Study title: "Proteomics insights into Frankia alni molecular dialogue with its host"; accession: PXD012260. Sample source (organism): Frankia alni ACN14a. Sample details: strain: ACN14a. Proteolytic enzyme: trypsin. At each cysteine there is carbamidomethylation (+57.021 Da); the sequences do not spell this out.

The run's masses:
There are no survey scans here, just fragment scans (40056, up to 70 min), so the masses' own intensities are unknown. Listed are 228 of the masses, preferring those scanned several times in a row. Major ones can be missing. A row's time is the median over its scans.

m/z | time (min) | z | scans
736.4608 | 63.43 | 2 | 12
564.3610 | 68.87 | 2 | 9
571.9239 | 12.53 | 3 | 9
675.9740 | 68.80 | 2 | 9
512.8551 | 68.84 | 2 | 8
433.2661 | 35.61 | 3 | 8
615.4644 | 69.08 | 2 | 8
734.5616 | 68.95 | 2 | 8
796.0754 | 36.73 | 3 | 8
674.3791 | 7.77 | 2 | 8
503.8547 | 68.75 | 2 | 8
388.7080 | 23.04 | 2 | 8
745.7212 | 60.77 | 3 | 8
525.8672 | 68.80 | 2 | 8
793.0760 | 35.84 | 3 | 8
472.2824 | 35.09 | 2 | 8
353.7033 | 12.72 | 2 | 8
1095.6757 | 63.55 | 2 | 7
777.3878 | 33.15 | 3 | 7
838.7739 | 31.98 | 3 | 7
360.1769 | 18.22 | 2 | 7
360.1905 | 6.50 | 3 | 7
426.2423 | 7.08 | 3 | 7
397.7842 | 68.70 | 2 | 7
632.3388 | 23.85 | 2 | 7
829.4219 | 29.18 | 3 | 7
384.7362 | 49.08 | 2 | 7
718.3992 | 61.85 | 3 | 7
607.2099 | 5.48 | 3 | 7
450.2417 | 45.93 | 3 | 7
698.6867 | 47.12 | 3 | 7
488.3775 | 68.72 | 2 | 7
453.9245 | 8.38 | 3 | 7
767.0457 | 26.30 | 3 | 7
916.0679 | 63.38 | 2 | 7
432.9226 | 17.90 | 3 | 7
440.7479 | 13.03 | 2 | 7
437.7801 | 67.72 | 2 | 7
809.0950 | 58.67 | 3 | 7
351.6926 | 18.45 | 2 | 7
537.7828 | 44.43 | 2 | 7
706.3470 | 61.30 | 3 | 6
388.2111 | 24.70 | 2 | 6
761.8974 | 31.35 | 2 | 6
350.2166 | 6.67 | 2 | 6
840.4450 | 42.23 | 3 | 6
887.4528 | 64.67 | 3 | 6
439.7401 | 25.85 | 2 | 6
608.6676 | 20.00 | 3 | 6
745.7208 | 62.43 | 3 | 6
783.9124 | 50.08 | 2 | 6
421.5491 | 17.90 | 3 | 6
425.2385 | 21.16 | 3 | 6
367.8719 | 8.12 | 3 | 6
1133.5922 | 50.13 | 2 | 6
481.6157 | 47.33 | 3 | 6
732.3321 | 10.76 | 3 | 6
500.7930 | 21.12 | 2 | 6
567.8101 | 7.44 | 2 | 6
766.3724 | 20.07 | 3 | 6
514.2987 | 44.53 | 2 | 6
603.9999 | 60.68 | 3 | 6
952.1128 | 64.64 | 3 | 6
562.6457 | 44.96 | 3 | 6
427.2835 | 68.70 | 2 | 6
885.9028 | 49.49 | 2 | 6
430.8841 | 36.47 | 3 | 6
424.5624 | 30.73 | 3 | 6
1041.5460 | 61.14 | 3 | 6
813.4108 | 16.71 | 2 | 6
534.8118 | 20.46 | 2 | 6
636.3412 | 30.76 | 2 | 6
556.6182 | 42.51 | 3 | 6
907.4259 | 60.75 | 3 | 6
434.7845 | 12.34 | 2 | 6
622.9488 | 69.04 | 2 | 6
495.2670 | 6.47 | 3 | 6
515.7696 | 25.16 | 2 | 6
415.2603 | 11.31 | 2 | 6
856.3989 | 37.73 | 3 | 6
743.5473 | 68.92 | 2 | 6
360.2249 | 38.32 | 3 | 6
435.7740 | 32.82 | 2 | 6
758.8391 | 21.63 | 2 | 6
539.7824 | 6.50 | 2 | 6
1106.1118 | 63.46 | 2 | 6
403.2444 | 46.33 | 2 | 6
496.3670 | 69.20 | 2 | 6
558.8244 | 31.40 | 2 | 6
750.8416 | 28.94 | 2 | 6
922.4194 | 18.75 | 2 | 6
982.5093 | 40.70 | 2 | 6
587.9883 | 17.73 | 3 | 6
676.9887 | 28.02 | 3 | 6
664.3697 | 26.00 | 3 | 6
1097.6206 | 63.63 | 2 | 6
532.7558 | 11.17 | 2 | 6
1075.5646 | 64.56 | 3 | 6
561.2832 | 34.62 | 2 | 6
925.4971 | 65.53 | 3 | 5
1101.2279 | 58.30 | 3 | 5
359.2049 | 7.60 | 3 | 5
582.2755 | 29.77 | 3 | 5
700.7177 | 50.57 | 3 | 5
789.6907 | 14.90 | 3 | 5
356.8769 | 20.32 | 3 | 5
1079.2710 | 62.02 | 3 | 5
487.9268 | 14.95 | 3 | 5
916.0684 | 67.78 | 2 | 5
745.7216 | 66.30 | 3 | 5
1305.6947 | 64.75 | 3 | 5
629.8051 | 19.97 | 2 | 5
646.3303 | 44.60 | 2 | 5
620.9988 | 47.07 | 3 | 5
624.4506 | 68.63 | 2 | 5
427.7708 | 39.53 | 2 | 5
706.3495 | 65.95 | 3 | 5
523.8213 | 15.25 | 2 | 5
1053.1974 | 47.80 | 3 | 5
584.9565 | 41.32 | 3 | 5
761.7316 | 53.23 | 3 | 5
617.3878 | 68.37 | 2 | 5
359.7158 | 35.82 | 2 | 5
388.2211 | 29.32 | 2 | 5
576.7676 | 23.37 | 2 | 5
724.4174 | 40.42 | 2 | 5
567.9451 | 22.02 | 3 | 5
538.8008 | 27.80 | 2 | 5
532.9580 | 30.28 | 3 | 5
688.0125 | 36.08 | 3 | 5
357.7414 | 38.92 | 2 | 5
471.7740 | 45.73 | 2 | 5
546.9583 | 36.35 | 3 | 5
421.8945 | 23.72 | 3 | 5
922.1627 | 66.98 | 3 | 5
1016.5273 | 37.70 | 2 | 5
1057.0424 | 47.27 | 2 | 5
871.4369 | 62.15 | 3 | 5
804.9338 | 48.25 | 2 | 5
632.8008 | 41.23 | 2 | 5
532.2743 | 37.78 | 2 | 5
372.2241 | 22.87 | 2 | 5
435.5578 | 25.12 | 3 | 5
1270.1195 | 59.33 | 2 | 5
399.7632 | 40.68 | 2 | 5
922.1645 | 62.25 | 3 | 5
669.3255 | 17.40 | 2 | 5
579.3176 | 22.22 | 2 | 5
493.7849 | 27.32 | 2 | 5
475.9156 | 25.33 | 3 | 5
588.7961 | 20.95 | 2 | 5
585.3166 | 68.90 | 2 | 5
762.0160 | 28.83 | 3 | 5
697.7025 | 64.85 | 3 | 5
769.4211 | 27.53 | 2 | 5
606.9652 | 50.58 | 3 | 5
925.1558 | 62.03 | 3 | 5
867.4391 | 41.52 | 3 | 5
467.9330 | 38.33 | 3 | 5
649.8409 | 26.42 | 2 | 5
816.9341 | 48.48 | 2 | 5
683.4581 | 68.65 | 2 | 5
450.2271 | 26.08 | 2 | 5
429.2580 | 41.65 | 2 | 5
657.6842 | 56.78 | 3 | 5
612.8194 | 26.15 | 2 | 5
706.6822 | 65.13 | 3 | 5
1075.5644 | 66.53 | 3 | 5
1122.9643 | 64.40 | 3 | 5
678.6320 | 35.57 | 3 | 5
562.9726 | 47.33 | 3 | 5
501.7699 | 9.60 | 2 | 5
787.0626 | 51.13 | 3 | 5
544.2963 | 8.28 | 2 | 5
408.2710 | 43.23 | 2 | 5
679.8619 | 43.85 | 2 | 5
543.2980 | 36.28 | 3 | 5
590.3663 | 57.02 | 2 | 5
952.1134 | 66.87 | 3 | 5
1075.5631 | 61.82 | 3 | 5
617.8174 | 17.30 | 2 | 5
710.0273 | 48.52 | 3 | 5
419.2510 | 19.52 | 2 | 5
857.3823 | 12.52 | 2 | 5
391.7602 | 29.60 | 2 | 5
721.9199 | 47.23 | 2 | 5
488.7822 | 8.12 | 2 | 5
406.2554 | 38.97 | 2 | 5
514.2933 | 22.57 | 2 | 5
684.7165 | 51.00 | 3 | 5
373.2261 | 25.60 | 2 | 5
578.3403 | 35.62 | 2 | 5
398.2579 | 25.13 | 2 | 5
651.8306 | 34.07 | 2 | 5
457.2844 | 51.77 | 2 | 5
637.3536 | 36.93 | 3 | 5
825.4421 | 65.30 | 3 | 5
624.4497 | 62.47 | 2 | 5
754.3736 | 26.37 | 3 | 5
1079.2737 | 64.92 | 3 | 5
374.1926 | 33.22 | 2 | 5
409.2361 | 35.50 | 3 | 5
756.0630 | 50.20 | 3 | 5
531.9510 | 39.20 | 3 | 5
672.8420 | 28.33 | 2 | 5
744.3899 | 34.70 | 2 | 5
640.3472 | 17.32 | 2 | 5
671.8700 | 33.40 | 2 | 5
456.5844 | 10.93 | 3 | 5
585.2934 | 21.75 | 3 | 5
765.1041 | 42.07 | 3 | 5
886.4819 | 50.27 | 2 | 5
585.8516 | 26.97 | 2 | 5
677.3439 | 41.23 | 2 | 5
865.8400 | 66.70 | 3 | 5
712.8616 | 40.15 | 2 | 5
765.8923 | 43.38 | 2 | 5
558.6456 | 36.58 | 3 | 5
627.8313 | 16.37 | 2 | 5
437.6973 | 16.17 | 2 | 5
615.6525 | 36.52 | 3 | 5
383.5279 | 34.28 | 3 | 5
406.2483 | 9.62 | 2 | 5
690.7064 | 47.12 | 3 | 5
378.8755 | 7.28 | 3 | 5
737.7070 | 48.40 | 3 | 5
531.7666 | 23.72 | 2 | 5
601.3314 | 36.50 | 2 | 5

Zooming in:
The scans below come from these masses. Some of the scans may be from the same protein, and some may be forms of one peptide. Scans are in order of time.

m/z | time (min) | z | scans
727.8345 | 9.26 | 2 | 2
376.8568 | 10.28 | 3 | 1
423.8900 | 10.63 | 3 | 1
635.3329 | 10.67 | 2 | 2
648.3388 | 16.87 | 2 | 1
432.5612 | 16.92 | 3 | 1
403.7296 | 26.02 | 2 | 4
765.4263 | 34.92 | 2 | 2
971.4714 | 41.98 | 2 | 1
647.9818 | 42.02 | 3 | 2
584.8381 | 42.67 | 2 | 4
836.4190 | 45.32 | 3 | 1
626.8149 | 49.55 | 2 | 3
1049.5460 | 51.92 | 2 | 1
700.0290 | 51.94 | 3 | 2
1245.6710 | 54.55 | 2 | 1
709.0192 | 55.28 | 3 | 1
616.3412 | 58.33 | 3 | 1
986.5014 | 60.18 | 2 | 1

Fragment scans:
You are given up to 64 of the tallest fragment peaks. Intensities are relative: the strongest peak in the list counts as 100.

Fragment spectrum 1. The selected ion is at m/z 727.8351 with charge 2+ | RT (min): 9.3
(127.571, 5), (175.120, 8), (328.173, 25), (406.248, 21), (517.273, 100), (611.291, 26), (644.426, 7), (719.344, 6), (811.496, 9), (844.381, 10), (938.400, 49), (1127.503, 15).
Peptide: GNRPADDPDGPSTR
Confidence: high, 90%
Source protein: SnoaL-like domain-containing protein (FRAAL4465, Q0RHC2)
Explained peaks: 175.120 y1, 328.173 b3, 517.273 y5, 611.291 b6, 844.381 y8, 938.400 b9, 1127.503 y11

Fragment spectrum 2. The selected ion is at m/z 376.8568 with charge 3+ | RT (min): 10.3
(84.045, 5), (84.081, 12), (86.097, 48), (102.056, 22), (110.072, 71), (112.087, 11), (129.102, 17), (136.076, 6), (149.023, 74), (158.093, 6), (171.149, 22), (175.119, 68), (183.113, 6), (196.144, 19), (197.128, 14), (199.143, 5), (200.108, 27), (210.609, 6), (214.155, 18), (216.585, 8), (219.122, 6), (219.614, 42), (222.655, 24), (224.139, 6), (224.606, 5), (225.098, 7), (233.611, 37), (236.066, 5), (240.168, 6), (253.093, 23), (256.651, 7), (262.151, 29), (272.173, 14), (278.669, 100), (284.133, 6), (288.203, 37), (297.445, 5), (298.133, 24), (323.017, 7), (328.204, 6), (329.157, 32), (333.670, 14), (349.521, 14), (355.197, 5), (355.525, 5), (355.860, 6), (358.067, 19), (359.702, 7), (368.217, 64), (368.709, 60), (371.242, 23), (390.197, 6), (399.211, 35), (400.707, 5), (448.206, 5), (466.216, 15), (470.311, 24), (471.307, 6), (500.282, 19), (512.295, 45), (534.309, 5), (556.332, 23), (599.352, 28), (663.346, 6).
Peptide: no reliable match

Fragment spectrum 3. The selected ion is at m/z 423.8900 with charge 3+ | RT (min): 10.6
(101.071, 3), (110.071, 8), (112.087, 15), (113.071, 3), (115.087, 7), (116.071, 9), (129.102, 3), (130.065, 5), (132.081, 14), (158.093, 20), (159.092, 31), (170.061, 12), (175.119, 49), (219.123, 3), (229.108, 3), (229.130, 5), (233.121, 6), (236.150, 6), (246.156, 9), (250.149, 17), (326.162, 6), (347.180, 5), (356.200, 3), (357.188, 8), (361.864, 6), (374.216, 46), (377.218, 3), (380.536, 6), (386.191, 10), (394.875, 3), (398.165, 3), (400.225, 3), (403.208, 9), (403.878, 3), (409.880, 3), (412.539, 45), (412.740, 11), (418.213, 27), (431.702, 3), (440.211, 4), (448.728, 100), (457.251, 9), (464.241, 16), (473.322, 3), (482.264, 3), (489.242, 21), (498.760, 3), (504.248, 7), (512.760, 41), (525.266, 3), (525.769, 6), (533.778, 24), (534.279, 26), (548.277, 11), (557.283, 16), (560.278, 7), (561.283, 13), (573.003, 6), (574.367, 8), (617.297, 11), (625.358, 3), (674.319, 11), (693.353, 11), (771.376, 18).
Peptide: WRRPGGADQAR
Confidence: very high, 99%
Source protein: N-acetyltransferase domain-containing protein (FRAAL3741, Q0RJC8)
Explained peaks: 101.071 imm Q, 112.087 imm R-NH3, 158.093 y1-NH3, 159.092 imm W, 175.119 y1, 229.130 y2-NH3, 246.156 y2, 250.149 b3++, 326.162 b2-NH3, 347.180 b6-NH3++, 357.188 y3-NH3, 361.864 y10+++, 374.216 y3, 386.191 y8++, 398.165 int. PGGAD, 418.213 p-NH3+++, 440.211 b8-NH3++, 448.728 b8++, 464.241 y9++, 482.264 b3-NH3, 489.242 y4, 504.248 b9-NH3++, 512.760 b9++, 533.778 y10-NH3++, 534.279 y10-NH3++ isotope, 548.277 b10++, 560.278 y5, 617.297 y6, 674.319 y7, 693.353 b6-NH3, 771.376 y8

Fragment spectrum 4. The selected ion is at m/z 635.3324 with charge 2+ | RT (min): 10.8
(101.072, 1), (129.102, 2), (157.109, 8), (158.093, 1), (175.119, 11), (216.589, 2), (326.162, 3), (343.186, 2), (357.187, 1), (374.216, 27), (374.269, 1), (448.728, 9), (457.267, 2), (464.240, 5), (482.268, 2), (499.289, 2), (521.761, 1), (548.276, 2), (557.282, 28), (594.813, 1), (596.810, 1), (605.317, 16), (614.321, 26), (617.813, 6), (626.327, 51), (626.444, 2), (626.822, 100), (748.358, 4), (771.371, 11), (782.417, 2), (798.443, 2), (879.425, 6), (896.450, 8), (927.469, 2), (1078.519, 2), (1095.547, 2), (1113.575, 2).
Same neutral mass as scan 3, in a different charge state and at about the same time. Recurring here: scan 3's b8++, b10++, y1, y3, y8 and y9++.
Peptide: WRRPGGADQAR
Confidence: high, 90%
Source protein: N-acetyltransferase domain-containing protein (FRAAL3741, Q0RJC8)
Explained peaks: 101.072 imm Q, 157.109 y1-H2O, 158.093 y1-NH3, 175.119 y1, 326.162 b2-NH3, 343.186 b2, 357.187 y3-NH3, 374.216 y3, 448.728 b8++, 464.240 y9++, 482.268 b3-NH3, 499.289 b3, 548.276 b10++, 626.327 p-H2O++, 626.822 p-NH3++, 771.371 y8, 879.425 b8-NH3, 896.450 b8, 927.469 y9, 1078.519 b10-NH3, 1095.547 b10

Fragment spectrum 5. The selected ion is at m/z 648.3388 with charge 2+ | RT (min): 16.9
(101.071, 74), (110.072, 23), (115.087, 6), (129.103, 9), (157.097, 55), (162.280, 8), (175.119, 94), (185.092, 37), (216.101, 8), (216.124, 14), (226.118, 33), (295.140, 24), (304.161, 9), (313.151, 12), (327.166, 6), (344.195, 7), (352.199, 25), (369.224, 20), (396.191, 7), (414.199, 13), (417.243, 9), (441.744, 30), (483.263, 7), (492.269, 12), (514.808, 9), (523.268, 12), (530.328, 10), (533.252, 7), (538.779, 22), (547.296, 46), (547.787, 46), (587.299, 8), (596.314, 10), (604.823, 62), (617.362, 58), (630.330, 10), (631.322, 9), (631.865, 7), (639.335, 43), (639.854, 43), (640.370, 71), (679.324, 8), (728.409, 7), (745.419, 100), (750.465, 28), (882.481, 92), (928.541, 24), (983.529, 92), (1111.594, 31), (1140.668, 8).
Peptide: SPQTHQSLIER
Confidence: very high, 99%
Source protein: DUF4287 domain-containing protein (FRAAL6224, Q0RCH7)
Explained peaks: 101.071 imm Q, 110.072 imm H, 157.097 a2, 175.119 y1, 185.092 b2, 226.118 int. PQ, 295.140 b3-H2O, 304.161 y2, 313.151 b3, 327.166 int. PQT, 396.191 b4-H2O, 414.199 b4, 417.243 y3, 441.744 y7++, 483.263 y8-H2O++, 492.269 y8++, 530.328 y4, 533.252 b5-H2O, 547.296 y9-H2O++, 547.787 y9-NH3++, 596.314 y10-NH3++, 604.823 y10++, 617.362 y5, 639.335 p-H2O++, 745.419 y6, 882.481 y7, 983.529 y8, 1111.594 y9

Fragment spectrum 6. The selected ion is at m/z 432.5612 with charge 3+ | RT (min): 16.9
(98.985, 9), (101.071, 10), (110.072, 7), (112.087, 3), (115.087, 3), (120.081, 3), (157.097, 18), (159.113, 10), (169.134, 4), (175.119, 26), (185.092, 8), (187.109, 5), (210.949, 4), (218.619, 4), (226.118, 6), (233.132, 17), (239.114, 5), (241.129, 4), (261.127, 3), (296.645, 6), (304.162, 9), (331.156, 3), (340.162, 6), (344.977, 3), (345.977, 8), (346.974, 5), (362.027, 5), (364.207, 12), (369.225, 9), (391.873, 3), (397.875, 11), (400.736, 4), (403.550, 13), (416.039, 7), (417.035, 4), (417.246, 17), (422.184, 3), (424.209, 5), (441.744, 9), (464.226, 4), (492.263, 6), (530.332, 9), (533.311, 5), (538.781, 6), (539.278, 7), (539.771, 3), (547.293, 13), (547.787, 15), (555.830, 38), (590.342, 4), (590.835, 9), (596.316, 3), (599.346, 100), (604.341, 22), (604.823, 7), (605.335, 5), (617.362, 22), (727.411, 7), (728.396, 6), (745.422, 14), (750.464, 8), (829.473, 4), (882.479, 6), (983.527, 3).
Same neutral mass as scan 5, at another charge and at about the same time. The peaks in common include scan 5's y4, y5, y6, y7, y7++, y8, y8++ and y10++.
Peptide: SPQTHQSLIER
Confidence: very high, 99%
Source protein: DUF4287 domain-containing protein (FRAAL6224, Q0RCH7)
Explained peaks: 101.071 imm Q, 110.072 imm H, 112.087 imm R-NH3, 157.097 a2, 175.119 y1, 185.092 b2, 226.118 int. PQ, 239.114 int. TH, 304.162 y2, 331.156 b6-H2O++, 340.162 b6++, 364.207 y6-H2O++, 403.550 y10+++, 417.246 y3, 441.744 y7++, 464.226 int. PQTH, 492.263 y8++, 530.332 y4, 547.293 y9-H2O++, 547.787 y9-NH3++, 596.316 y10-NH3++, 599.346 y5-H2O, 604.823 y10++, 617.362 y5, 727.411 y6-H2O, 728.396 y6-NH3, 745.422 y6, 882.479 y7, 983.527 y8

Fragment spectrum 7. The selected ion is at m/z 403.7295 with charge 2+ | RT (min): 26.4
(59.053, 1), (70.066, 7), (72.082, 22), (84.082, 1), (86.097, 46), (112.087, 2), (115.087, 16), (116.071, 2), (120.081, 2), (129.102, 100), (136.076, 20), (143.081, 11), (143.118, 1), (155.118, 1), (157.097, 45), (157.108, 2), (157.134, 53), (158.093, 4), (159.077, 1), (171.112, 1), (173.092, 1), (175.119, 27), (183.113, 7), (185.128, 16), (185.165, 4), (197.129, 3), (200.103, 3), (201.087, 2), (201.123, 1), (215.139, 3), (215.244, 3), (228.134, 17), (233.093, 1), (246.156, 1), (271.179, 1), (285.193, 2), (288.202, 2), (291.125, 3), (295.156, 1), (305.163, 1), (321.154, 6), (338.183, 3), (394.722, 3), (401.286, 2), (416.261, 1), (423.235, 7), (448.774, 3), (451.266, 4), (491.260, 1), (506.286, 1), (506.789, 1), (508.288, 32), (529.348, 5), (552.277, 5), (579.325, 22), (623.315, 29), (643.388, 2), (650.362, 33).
Peptide: GVAAGLYR
Confidence: very high, 99%
Source protein: N-acetyltransferase domain-containing protein (FRAAL3741, Q0RJC8)
Explained peaks: 72.082 imm V, 86.097 imm L/I, 112.087 imm R-NH3, 115.087 int. AA-CO, 129.102 a2, 136.076 imm Y, 143.081 int. AA, 143.118 int. VA-CO, 157.097 b2, 157.108 y1-H2O, 158.093 y1-NH3, 171.112 int. VA, 175.119 y1, 200.103 int. AAG, 228.134 b3, 321.154 y2-NH3, 338.183 y2, 394.722 p-H2O++, 451.266 y3, 491.260 y4-NH3, 508.288 y4, 579.325 y5, 650.362 y6

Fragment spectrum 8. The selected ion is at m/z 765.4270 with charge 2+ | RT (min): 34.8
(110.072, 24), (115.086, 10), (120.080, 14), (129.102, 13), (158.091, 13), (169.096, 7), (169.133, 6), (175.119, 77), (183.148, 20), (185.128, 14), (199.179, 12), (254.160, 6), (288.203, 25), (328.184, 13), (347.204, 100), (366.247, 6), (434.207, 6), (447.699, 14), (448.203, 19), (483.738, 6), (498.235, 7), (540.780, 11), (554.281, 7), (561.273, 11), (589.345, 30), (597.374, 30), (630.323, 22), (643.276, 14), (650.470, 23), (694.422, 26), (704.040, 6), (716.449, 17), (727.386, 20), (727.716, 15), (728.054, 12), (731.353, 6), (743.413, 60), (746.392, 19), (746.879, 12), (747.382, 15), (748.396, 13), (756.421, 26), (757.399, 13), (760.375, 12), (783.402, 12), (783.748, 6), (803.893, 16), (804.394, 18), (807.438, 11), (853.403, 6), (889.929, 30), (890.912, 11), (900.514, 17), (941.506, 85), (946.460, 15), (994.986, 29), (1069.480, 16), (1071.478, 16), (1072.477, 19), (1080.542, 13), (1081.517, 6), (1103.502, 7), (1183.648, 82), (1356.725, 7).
Peptide: IAFTRPLTPADTAR
Confidence: high, 90%
Source protein: N-acetyltransferase domain-containing protein (FRAAL3741, Q0RJC8)
Explained peaks: 120.080 imm F, 158.091 y1-NH3, 175.119 y1, 185.128 b2, 347.204 y3, 589.345 b5, 630.323 y6, 756.421 p-H2O++, 941.506 y9, 1183.648 b11

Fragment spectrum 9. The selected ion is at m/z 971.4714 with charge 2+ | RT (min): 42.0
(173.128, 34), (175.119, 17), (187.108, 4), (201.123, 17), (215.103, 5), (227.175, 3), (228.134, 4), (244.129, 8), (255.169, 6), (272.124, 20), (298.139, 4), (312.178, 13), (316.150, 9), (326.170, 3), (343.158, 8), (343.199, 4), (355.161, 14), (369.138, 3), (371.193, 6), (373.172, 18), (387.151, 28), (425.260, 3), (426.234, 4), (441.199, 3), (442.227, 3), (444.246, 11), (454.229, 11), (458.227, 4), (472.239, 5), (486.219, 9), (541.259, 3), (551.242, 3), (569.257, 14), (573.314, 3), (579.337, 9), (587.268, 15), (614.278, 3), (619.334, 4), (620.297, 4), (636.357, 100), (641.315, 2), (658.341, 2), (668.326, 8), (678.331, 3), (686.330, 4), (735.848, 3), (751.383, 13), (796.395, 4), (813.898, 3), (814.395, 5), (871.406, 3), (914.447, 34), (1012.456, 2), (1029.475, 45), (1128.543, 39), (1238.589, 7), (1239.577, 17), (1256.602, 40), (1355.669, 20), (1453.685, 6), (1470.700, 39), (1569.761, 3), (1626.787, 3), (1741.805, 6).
Peptide: TVDGVDVQVDYDGPGLHR
Confidence: very high, 99%
Source protein: N-acetyltransferase domain-containing protein (FRAAL3741, Q0RJC8)
Explained peaks: 173.128 a2, 175.119 y1, 187.108 int. VD-CO, 201.123 b2, 215.103 int. VD, 228.134 int. VQ, 272.124 int. VDG, 298.139 b3-H2O, 312.178 y2, 316.150 b3, 355.161 b4-H2O, 371.193 int. VDGV, 373.172 b4, 387.151 int. DGVD, 425.260 y3, 442.227 int. VDVQ, 444.246 a5, 454.229 b5-H2O, 472.239 b5, 569.257 b6-H2O, 579.337 y5, 587.268 b6, 619.334 y6-NH3, 620.297 y11-NH3++, 636.357 y6, 658.341 a7, 668.326 b7-H2O, 686.330 b7, 735.848 y13++, 751.383 y7, 813.898 y15++, 814.395 b8, 871.406 y16++, 914.447 y8, 1012.456 y9-NH3, 1029.475 y9, 1128.543 y10, 1238.589 y11-H2O, 1239.577 y11-NH3, 1256.602 y11, 1355.669 y12, 1470.700 y13, 1569.761 y14, 1626.787 y15, 1741.805 y16

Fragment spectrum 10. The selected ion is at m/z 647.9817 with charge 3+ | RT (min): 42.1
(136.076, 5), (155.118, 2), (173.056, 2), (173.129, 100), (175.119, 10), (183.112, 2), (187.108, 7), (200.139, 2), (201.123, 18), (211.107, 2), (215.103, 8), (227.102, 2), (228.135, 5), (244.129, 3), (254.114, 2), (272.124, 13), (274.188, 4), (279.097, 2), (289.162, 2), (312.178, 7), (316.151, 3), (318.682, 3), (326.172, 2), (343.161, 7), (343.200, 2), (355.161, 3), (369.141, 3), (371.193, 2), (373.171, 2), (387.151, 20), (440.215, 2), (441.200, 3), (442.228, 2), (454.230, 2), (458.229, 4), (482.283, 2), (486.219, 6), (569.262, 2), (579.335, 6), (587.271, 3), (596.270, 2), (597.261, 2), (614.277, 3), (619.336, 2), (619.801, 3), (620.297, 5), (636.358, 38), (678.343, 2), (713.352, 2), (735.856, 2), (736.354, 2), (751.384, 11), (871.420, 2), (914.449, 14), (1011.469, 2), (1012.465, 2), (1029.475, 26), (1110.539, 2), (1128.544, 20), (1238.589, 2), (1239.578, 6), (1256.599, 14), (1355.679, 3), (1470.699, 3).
The same neutral mass as scan 9, in a different charge state and at about the same time. Recurring here: that scan's y7, y8, y9, y10, y11, y12, y13 and y13++.
Peptide: TVDGVDVQVDYDGPGLHR
Confidence: very high, 99%
Source protein: N-acetyltransferase domain-containing protein (FRAAL3741, Q0RJC8)
Explained peaks: 136.076 imm Y, 173.056 int. DG, 173.129 a2, 175.119 y1, 183.112 b2-H2O, 187.108 int. VD-CO, 200.139 int. VQ-CO, 201.123 b2, 215.103 int. VD, 228.135 int. VQ, 272.124 int. VDG, 279.097 int. DY, 312.178 y2, 316.151 b3, 318.682 y6++, 343.161 int. DVQ, 355.161 b4-H2O, 371.193 int. VDGV, 373.171 b4, 387.151 int. DGVD, 442.228 int. VDVQ, 454.230 b5-H2O, 482.283 y4, 569.262 b6-H2O, 579.335 y5, 587.271 b6, 619.336 y6-NH3, 619.801 y11-H2O++, 620.297 y11-NH3++, 636.358 y6, 678.343 y12++, 735.856 y13++, 736.354 y13++ isotope, 751.384 y7, 914.449 y8, 1011.469 b10-NH3, 1012.465 b10-NH3 isotope, 1029.475 y9, 1110.539 y10-H2O, 1128.544 y10, 1238.589 y11-H2O, 1239.578 y11-NH3, 1256.599 y11, 1355.679 y12, 1470.699 y13

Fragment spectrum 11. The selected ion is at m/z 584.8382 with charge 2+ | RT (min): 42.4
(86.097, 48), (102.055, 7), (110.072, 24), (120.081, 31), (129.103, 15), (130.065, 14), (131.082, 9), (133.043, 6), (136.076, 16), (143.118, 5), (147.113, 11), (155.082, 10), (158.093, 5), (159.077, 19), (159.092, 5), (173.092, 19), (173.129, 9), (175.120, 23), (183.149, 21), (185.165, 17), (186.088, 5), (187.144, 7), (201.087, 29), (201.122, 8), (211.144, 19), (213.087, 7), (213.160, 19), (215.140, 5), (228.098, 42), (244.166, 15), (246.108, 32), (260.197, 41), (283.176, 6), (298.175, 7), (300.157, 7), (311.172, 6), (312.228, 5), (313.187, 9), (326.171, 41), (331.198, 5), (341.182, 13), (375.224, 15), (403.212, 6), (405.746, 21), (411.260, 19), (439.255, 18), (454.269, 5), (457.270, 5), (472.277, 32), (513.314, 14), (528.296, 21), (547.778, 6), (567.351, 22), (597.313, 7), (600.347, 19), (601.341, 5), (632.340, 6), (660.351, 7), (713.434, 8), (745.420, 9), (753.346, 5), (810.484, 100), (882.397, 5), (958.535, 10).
Peptide: IPGGVLDTVAAR
Confidence: high, 90%
Source protein: DUF881 domain-containing protein (FRAAL2268, Q0RNH1)
Explained peaks: 86.097 imm L/I, 158.093 y1-NH3, 175.120 y1, 183.149 a2, 211.144 b2, 528.296 y11++, 632.340 y6, 745.420 y7, 958.535 y10

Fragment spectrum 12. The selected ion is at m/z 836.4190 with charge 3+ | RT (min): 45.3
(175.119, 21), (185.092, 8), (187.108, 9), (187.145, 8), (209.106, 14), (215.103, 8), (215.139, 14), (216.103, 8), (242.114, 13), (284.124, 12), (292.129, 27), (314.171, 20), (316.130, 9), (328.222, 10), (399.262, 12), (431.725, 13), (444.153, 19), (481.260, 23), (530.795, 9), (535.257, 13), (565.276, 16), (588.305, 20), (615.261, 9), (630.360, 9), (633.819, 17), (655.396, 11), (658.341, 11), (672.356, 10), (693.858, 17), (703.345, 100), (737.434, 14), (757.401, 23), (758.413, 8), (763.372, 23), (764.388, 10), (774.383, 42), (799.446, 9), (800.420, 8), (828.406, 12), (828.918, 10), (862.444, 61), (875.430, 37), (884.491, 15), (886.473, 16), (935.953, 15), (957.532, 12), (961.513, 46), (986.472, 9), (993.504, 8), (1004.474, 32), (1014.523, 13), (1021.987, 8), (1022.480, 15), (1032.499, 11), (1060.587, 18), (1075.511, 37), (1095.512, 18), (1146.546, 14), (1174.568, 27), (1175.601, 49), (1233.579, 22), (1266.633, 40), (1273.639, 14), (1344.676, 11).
Peptide: VTHPDGGVVVVDVSAAETAPACDLK
Confidence: very high, 99%
Source protein: Uncharacterized protein (FRAAL0222, Q0RU44)
Explained peaks: 187.108 int. VS, 215.103 int. VD, 314.171 int. VVD, 431.725 b9++, 444.153 int. PACD, 481.260 b10++, 530.795 b11++, 535.257 y4, 588.305 b12++, 672.356 b14-H2O++, 703.345 y6, 763.372 b8, 774.383 y7, 862.444 b9, 875.430 y8, 961.513 b10, 986.472 y9-H2O, 1004.474 y9, 1060.587 b11, 1075.511 y10, 1146.546 y11, 1175.601 b12, 1233.579 y12

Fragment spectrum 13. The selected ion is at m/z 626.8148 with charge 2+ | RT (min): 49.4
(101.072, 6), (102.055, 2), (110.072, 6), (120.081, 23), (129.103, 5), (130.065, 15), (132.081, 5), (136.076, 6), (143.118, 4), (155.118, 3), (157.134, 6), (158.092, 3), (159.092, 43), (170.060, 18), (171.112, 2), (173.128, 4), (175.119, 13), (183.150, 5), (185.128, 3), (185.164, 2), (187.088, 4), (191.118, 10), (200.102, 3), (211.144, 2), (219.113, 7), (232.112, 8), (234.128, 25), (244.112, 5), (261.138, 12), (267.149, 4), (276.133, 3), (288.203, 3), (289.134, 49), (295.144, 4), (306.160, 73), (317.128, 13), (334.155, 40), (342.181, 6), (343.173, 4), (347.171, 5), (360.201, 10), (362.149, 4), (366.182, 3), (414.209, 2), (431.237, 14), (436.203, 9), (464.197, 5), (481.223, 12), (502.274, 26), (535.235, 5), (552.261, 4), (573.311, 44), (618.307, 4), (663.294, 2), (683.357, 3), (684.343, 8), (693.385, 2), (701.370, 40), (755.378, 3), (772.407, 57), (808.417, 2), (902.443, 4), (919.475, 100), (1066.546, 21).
Peptide: WFFAQAAAGGAR
Confidence: very high, 99%
Source protein: N-acetyltransferase domain-containing protein (FRAAL3741, Q0RJC8)
Explained peaks: 101.072 imm Q, 120.081 imm F, 158.092 y1-NH3, 159.092 imm W, 175.119 y1, 191.118 int. FA-CO, 200.102 int. AQ, 219.113 int. FA, 267.149 int. FF-CO, 295.144 int. FF, 306.160 a2, 334.155 b2, 343.173 y4-NH3, 347.171 int. FAQ, 360.201 y4, 366.182 int. FFA, 414.209 y5-NH3, 431.237 y5, 481.223 b3, 502.274 y6, 552.261 b4, 573.311 y7, 618.307 p-NH3++, 663.294 b5-NH3, 684.343 y8-NH3, 701.370 y8, 755.378 y9-NH3, 772.407 y9, 902.443 y10-NH3, 919.475 y10, 1066.546 y11

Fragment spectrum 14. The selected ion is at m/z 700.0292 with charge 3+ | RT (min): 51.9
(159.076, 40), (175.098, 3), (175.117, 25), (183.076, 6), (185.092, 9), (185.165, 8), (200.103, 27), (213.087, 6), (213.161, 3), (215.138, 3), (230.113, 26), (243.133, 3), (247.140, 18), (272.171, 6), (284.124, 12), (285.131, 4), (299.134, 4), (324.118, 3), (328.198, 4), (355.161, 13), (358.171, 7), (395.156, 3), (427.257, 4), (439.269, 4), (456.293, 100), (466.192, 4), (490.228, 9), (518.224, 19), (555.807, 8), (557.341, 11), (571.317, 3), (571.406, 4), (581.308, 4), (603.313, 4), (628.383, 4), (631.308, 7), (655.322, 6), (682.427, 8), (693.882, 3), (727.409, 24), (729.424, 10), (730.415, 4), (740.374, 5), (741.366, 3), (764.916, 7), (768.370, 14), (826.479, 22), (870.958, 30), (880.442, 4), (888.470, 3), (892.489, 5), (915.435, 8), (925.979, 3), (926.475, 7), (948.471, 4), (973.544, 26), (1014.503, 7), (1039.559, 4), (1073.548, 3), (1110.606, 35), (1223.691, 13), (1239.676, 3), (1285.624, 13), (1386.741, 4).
Peptide: SAAQPDAAYIHFVGVDPALR
Confidence: very high, 99%
Source protein: N-acetyltransferase domain-containing protein (FRAAL3741, Q0RJC8)
Explained peaks: 159.076 b2, 175.117 y1, 185.092 int. PD-CO, 200.103 int. AQ, 213.087 int. PD, 230.113 b3, 284.124 int. PDA, 355.161 int. PDAA, 358.171 b4, 439.269 y4-NH3, 456.293 y4, 518.224 int. PDAAY, 555.807 y10++, 571.317 y5, 631.308 int. PDAAYI, 693.882 y12++, 727.409 y7, 764.916 y14++, 826.479 y8, 870.958 y16++, 925.979 y17-H2O++, 926.475 y17-NH3++, 973.544 y9, 1110.606 y10, 1223.691 y11, 1386.741 y12

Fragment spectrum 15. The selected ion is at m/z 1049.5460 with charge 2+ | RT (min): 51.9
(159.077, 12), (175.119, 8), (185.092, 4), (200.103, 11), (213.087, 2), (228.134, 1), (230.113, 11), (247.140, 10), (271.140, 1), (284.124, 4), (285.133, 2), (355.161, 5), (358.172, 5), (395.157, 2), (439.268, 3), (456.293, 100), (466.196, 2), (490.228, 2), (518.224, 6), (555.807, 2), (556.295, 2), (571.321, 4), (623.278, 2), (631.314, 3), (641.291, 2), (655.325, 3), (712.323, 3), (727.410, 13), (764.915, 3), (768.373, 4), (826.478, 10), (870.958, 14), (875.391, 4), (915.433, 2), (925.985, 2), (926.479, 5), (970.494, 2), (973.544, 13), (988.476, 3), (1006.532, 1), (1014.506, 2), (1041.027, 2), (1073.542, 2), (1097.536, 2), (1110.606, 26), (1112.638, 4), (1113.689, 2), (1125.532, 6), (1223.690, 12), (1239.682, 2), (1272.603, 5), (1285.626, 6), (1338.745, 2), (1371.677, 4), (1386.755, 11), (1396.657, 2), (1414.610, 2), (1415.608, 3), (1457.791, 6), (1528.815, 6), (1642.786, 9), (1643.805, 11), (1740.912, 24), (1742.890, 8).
The same neutral mass as scan 14, at another charge and at about the same time. Recurring here: that scan's y8, y9, y10, y10++, y11, y12, y14++ and y16++.
Peptide: SAAQPDAAYIHFVGVDPALR
Confidence: high, 90%
Source protein: N-acetyltransferase domain-containing protein (FRAAL3741, Q0RJC8)
Explained peaks: 159.077 b2, 175.119 y1, 185.092 int. PD-CO, 200.103 int. AQ, 213.087 int. PD, 230.113 b3, 271.140 int. AAQ, 284.124 int. PDA, 285.133 int. HF, 355.161 int. PDAA, 358.172 b4, 439.268 y4-NH3, 456.293 y4, 518.224 int. PDAAY, 555.807 y10++, 571.321 y5, 623.278 b7-H2O, 641.291 b7, 712.323 b8, 727.410 y7, 764.915 y14++, 826.478 y8, 870.958 y16++, 875.391 b9, 925.985 y17-H2O++, 926.479 y17-NH3++, 973.544 y9, 988.476 b10, 1041.027 p-NH3++, 1097.536 a11, 1110.606 y10, 1125.532 b11, 1223.690 y11, 1272.603 b12, 1371.677 b13, 1386.755 y12, 1457.791 y13, 1528.815 y14, 1642.786 b16, 1740.912 y16

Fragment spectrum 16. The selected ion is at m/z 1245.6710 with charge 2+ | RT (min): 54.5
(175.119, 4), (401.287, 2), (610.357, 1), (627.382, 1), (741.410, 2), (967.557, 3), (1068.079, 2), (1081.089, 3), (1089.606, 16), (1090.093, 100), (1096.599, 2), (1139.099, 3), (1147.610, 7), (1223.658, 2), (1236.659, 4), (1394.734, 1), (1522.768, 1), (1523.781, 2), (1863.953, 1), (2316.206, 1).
Peptide: not identified

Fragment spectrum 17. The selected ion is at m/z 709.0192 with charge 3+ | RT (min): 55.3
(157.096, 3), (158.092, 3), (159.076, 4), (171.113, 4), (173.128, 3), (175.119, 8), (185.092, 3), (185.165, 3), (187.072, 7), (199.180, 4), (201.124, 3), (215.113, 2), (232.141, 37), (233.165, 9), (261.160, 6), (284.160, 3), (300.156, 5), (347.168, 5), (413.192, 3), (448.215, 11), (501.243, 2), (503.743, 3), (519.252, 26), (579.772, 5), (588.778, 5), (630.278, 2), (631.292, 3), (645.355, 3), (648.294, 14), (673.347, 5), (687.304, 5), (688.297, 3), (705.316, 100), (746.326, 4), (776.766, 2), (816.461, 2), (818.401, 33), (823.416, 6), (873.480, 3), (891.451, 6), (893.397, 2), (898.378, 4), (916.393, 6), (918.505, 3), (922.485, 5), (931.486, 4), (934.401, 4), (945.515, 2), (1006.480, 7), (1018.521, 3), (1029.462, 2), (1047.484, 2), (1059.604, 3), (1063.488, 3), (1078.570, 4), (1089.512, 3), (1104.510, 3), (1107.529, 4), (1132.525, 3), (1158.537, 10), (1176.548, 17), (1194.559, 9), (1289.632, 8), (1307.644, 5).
Peptide: LFFQHFADTSLLGEATDGR
Confidence: very high, 99%
Source protein: N-acetyltransferase domain-containing protein (FRAAL3741, Q0RJC8)
Explained peaks: 158.092 y1-NH3, 159.076 int. AD-CO, 171.113 int. LG, 173.128 int. SL-CO, 175.119 y1, 187.072 int. AD, 201.124 int. SL, 215.113 y2-NH3, 232.141 y2, 233.165 a2, 261.160 b2, 300.156 int. LGE, 347.168 y3, 413.192 int. FQH, 448.215 y4, 501.243 y5-H2O, 503.743 b8++, 519.252 y5, 588.778 b10-H2O++, 645.355 a5, 648.294 y6, 673.347 b5, 687.304 y7-H2O, 688.297 y7-NH3, 705.316 y7, 818.401 y8, 891.451 b7, 931.486 y9, 1006.480 b8, 1018.521 y10, 1089.512 b9-H2O, 1107.529 b9, 1176.548 b10-H2O, 1194.559 b10, 1289.632 b11-H2O, 1307.644 b11

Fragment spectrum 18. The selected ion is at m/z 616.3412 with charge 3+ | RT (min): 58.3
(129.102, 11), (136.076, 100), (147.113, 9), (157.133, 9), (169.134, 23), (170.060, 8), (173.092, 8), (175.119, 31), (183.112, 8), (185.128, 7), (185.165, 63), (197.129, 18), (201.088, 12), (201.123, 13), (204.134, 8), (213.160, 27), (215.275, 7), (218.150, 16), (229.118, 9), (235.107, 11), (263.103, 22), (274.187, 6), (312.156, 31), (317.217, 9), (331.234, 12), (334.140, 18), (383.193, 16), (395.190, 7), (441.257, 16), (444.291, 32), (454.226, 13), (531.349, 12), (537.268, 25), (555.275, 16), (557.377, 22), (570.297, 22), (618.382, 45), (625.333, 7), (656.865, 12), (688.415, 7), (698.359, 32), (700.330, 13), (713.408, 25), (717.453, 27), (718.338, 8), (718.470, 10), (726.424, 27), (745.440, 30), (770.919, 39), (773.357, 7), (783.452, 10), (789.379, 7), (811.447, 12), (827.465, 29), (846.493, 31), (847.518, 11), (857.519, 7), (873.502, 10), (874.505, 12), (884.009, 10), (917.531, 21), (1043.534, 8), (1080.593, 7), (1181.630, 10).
Peptide: IVPVDAATYAEVSSLLAK
Confidence: very high, 99%
Source protein: SnoaL-like domain-containing protein (FRAAL4465, Q0RHC2)
Explained peaks: 129.102 y1-H2O, 136.076 imm Y, 147.113 y1, 185.165 a2, 201.123 y2-NH3, 213.160 b2, 218.150 y2, 312.156 int. PVD, 331.234 y3, 383.193 int. PVDA, 531.349 y5, 555.275 int. PVDAAT, 618.382 y6, 717.453 y7, 846.493 y8, 917.531 y9, 1080.593 y10
Apparently also in the isolation window: FDAISMSGYQGMLGLVR (3+, m/z 615.64): 175.119 y1, 263.103 b2, 274.187 y2, 334.140 b3, 444.291 y4, 557.377 y5, 688.415 y6, 745.440 y7, 873.502 y8

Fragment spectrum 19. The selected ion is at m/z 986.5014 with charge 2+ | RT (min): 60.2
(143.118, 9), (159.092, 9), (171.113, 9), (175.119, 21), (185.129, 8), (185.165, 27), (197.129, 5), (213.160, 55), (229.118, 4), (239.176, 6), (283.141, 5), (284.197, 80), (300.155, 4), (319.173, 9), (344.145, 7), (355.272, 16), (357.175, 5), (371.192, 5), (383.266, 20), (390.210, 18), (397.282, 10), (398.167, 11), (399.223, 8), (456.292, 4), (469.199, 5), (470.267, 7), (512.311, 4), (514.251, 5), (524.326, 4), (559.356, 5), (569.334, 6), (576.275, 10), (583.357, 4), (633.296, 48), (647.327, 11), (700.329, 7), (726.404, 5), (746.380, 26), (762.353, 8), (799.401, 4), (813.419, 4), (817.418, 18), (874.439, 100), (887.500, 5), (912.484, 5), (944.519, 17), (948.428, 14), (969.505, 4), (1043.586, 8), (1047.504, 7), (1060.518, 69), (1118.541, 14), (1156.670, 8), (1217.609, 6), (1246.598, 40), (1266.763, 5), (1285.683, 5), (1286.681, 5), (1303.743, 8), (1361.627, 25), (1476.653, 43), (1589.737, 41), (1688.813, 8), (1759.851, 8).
Peptide: VLAVLDDWWGALGGEAGSR
Confidence: very high, 99%
Source protein: N-acetyltransferase domain-containing protein (FRAAL3741, Q0RJC8)
Explained peaks: 143.118 int. AV-CO, 159.092 imm W, 171.113 int. AV, 175.119 y1, 185.129 int. LA, 185.165 a2, 213.160 b2, 229.118 int. LD, 284.197 b3, 319.173 y3, 344.145 int. LDD, 355.272 a4, 357.175 int. LGGE, 383.266 b4, 390.210 y4, 397.282 int. LAVL, 399.223 int. AVLD, 576.275 y6, 633.296 y7, 726.404 b7, 746.380 y8, 799.401 y9-H2O, 817.418 y9, 874.439 y10, 912.484 b8, 1060.518 y11, 1246.598 y12, 1361.627 y13, 1476.653 y14, 1589.737 y15, 1688.813 y16, 1759.851 y17

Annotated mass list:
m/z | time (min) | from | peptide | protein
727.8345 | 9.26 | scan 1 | GNRPADDPDGPSTR | SnoaL-like domain-containing protein (Q0RHC2)
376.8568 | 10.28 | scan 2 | not assigned | -
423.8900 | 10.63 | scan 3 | WRRPGGADQAR | N-acetyltransferase domain-containing protein (Q0RJC8)
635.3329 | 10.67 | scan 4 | WRRPGGADQAR | N-acetyltransferase domain-containing protein (Q0RJC8)
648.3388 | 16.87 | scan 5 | SPQTHQSLIER | DUF4287 domain-containing protein (Q0RCH7)
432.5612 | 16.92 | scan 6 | SPQTHQSLIER | DUF4287 domain-containing protein (Q0RCH7)
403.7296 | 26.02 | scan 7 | GVAAGLYR | N-acetyltransferase domain-containing protein (Q0RJC8)
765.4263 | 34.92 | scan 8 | IAFTRPLTPADTAR | N-acetyltransferase domain-containing protein (Q0RJC8)
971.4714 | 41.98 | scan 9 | TVDGVDVQVDYDGPGLHR | N-acetyltransferase domain-containing protein (Q0RJC8)
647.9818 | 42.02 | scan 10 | TVDGVDVQVDYDGPGLHR | N-acetyltransferase domain-containing protein (Q0RJC8)
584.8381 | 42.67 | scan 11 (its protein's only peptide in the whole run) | IPGGVLDTVAAR | DUF881 domain-containing protein (Q0RNH1) (rests on one peptide)
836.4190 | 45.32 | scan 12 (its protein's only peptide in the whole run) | VTHPDGGVVVVDVSAAETAPACDLK | Uncharacterized protein (Q0RU44) (rests on one peptide)
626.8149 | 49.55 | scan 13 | WFFAQAAAGGAR | N-acetyltransferase domain-containing protein (Q0RJC8)
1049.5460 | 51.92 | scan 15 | SAAQPDAAYIHFVGVDPALR | N-acetyltransferase domain-containing protein (Q0RJC8)
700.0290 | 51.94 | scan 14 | SAAQPDAAYIHFVGVDPALR | N-acetyltransferase domain-containing protein (Q0RJC8)
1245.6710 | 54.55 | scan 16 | not assigned | -
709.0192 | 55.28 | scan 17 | LFFQHFADTSLLGEATDGR | N-acetyltransferase domain-containing protein (Q0RJC8)
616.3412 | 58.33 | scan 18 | IVPVDAATYAEVSSLLAK | SnoaL-like domain-containing protein (Q0RHC2)
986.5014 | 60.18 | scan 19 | VLAVLDDWWGALGGEAGSR | N-acetyltransferase domain-containing protein (Q0RJC8)

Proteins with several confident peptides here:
- Scans 1 and 18: 2 peptides of SnoaL-like domain-containing protein (FRAAL4465, Q0RHC2). These scans cover residues 5-22 and 122-135 of its 147 residues.
- Scans 3, 4, 7, 8, 9, 10, 13, 14, 15, 17 and 19: 8 peptides of N-acetyltransferase domain-containing protein (FRAAL3741, Q0RJC8). These scans cover residues 3-32, 41-59, 69-88, 91-110 and 140-171 of its 175 residues.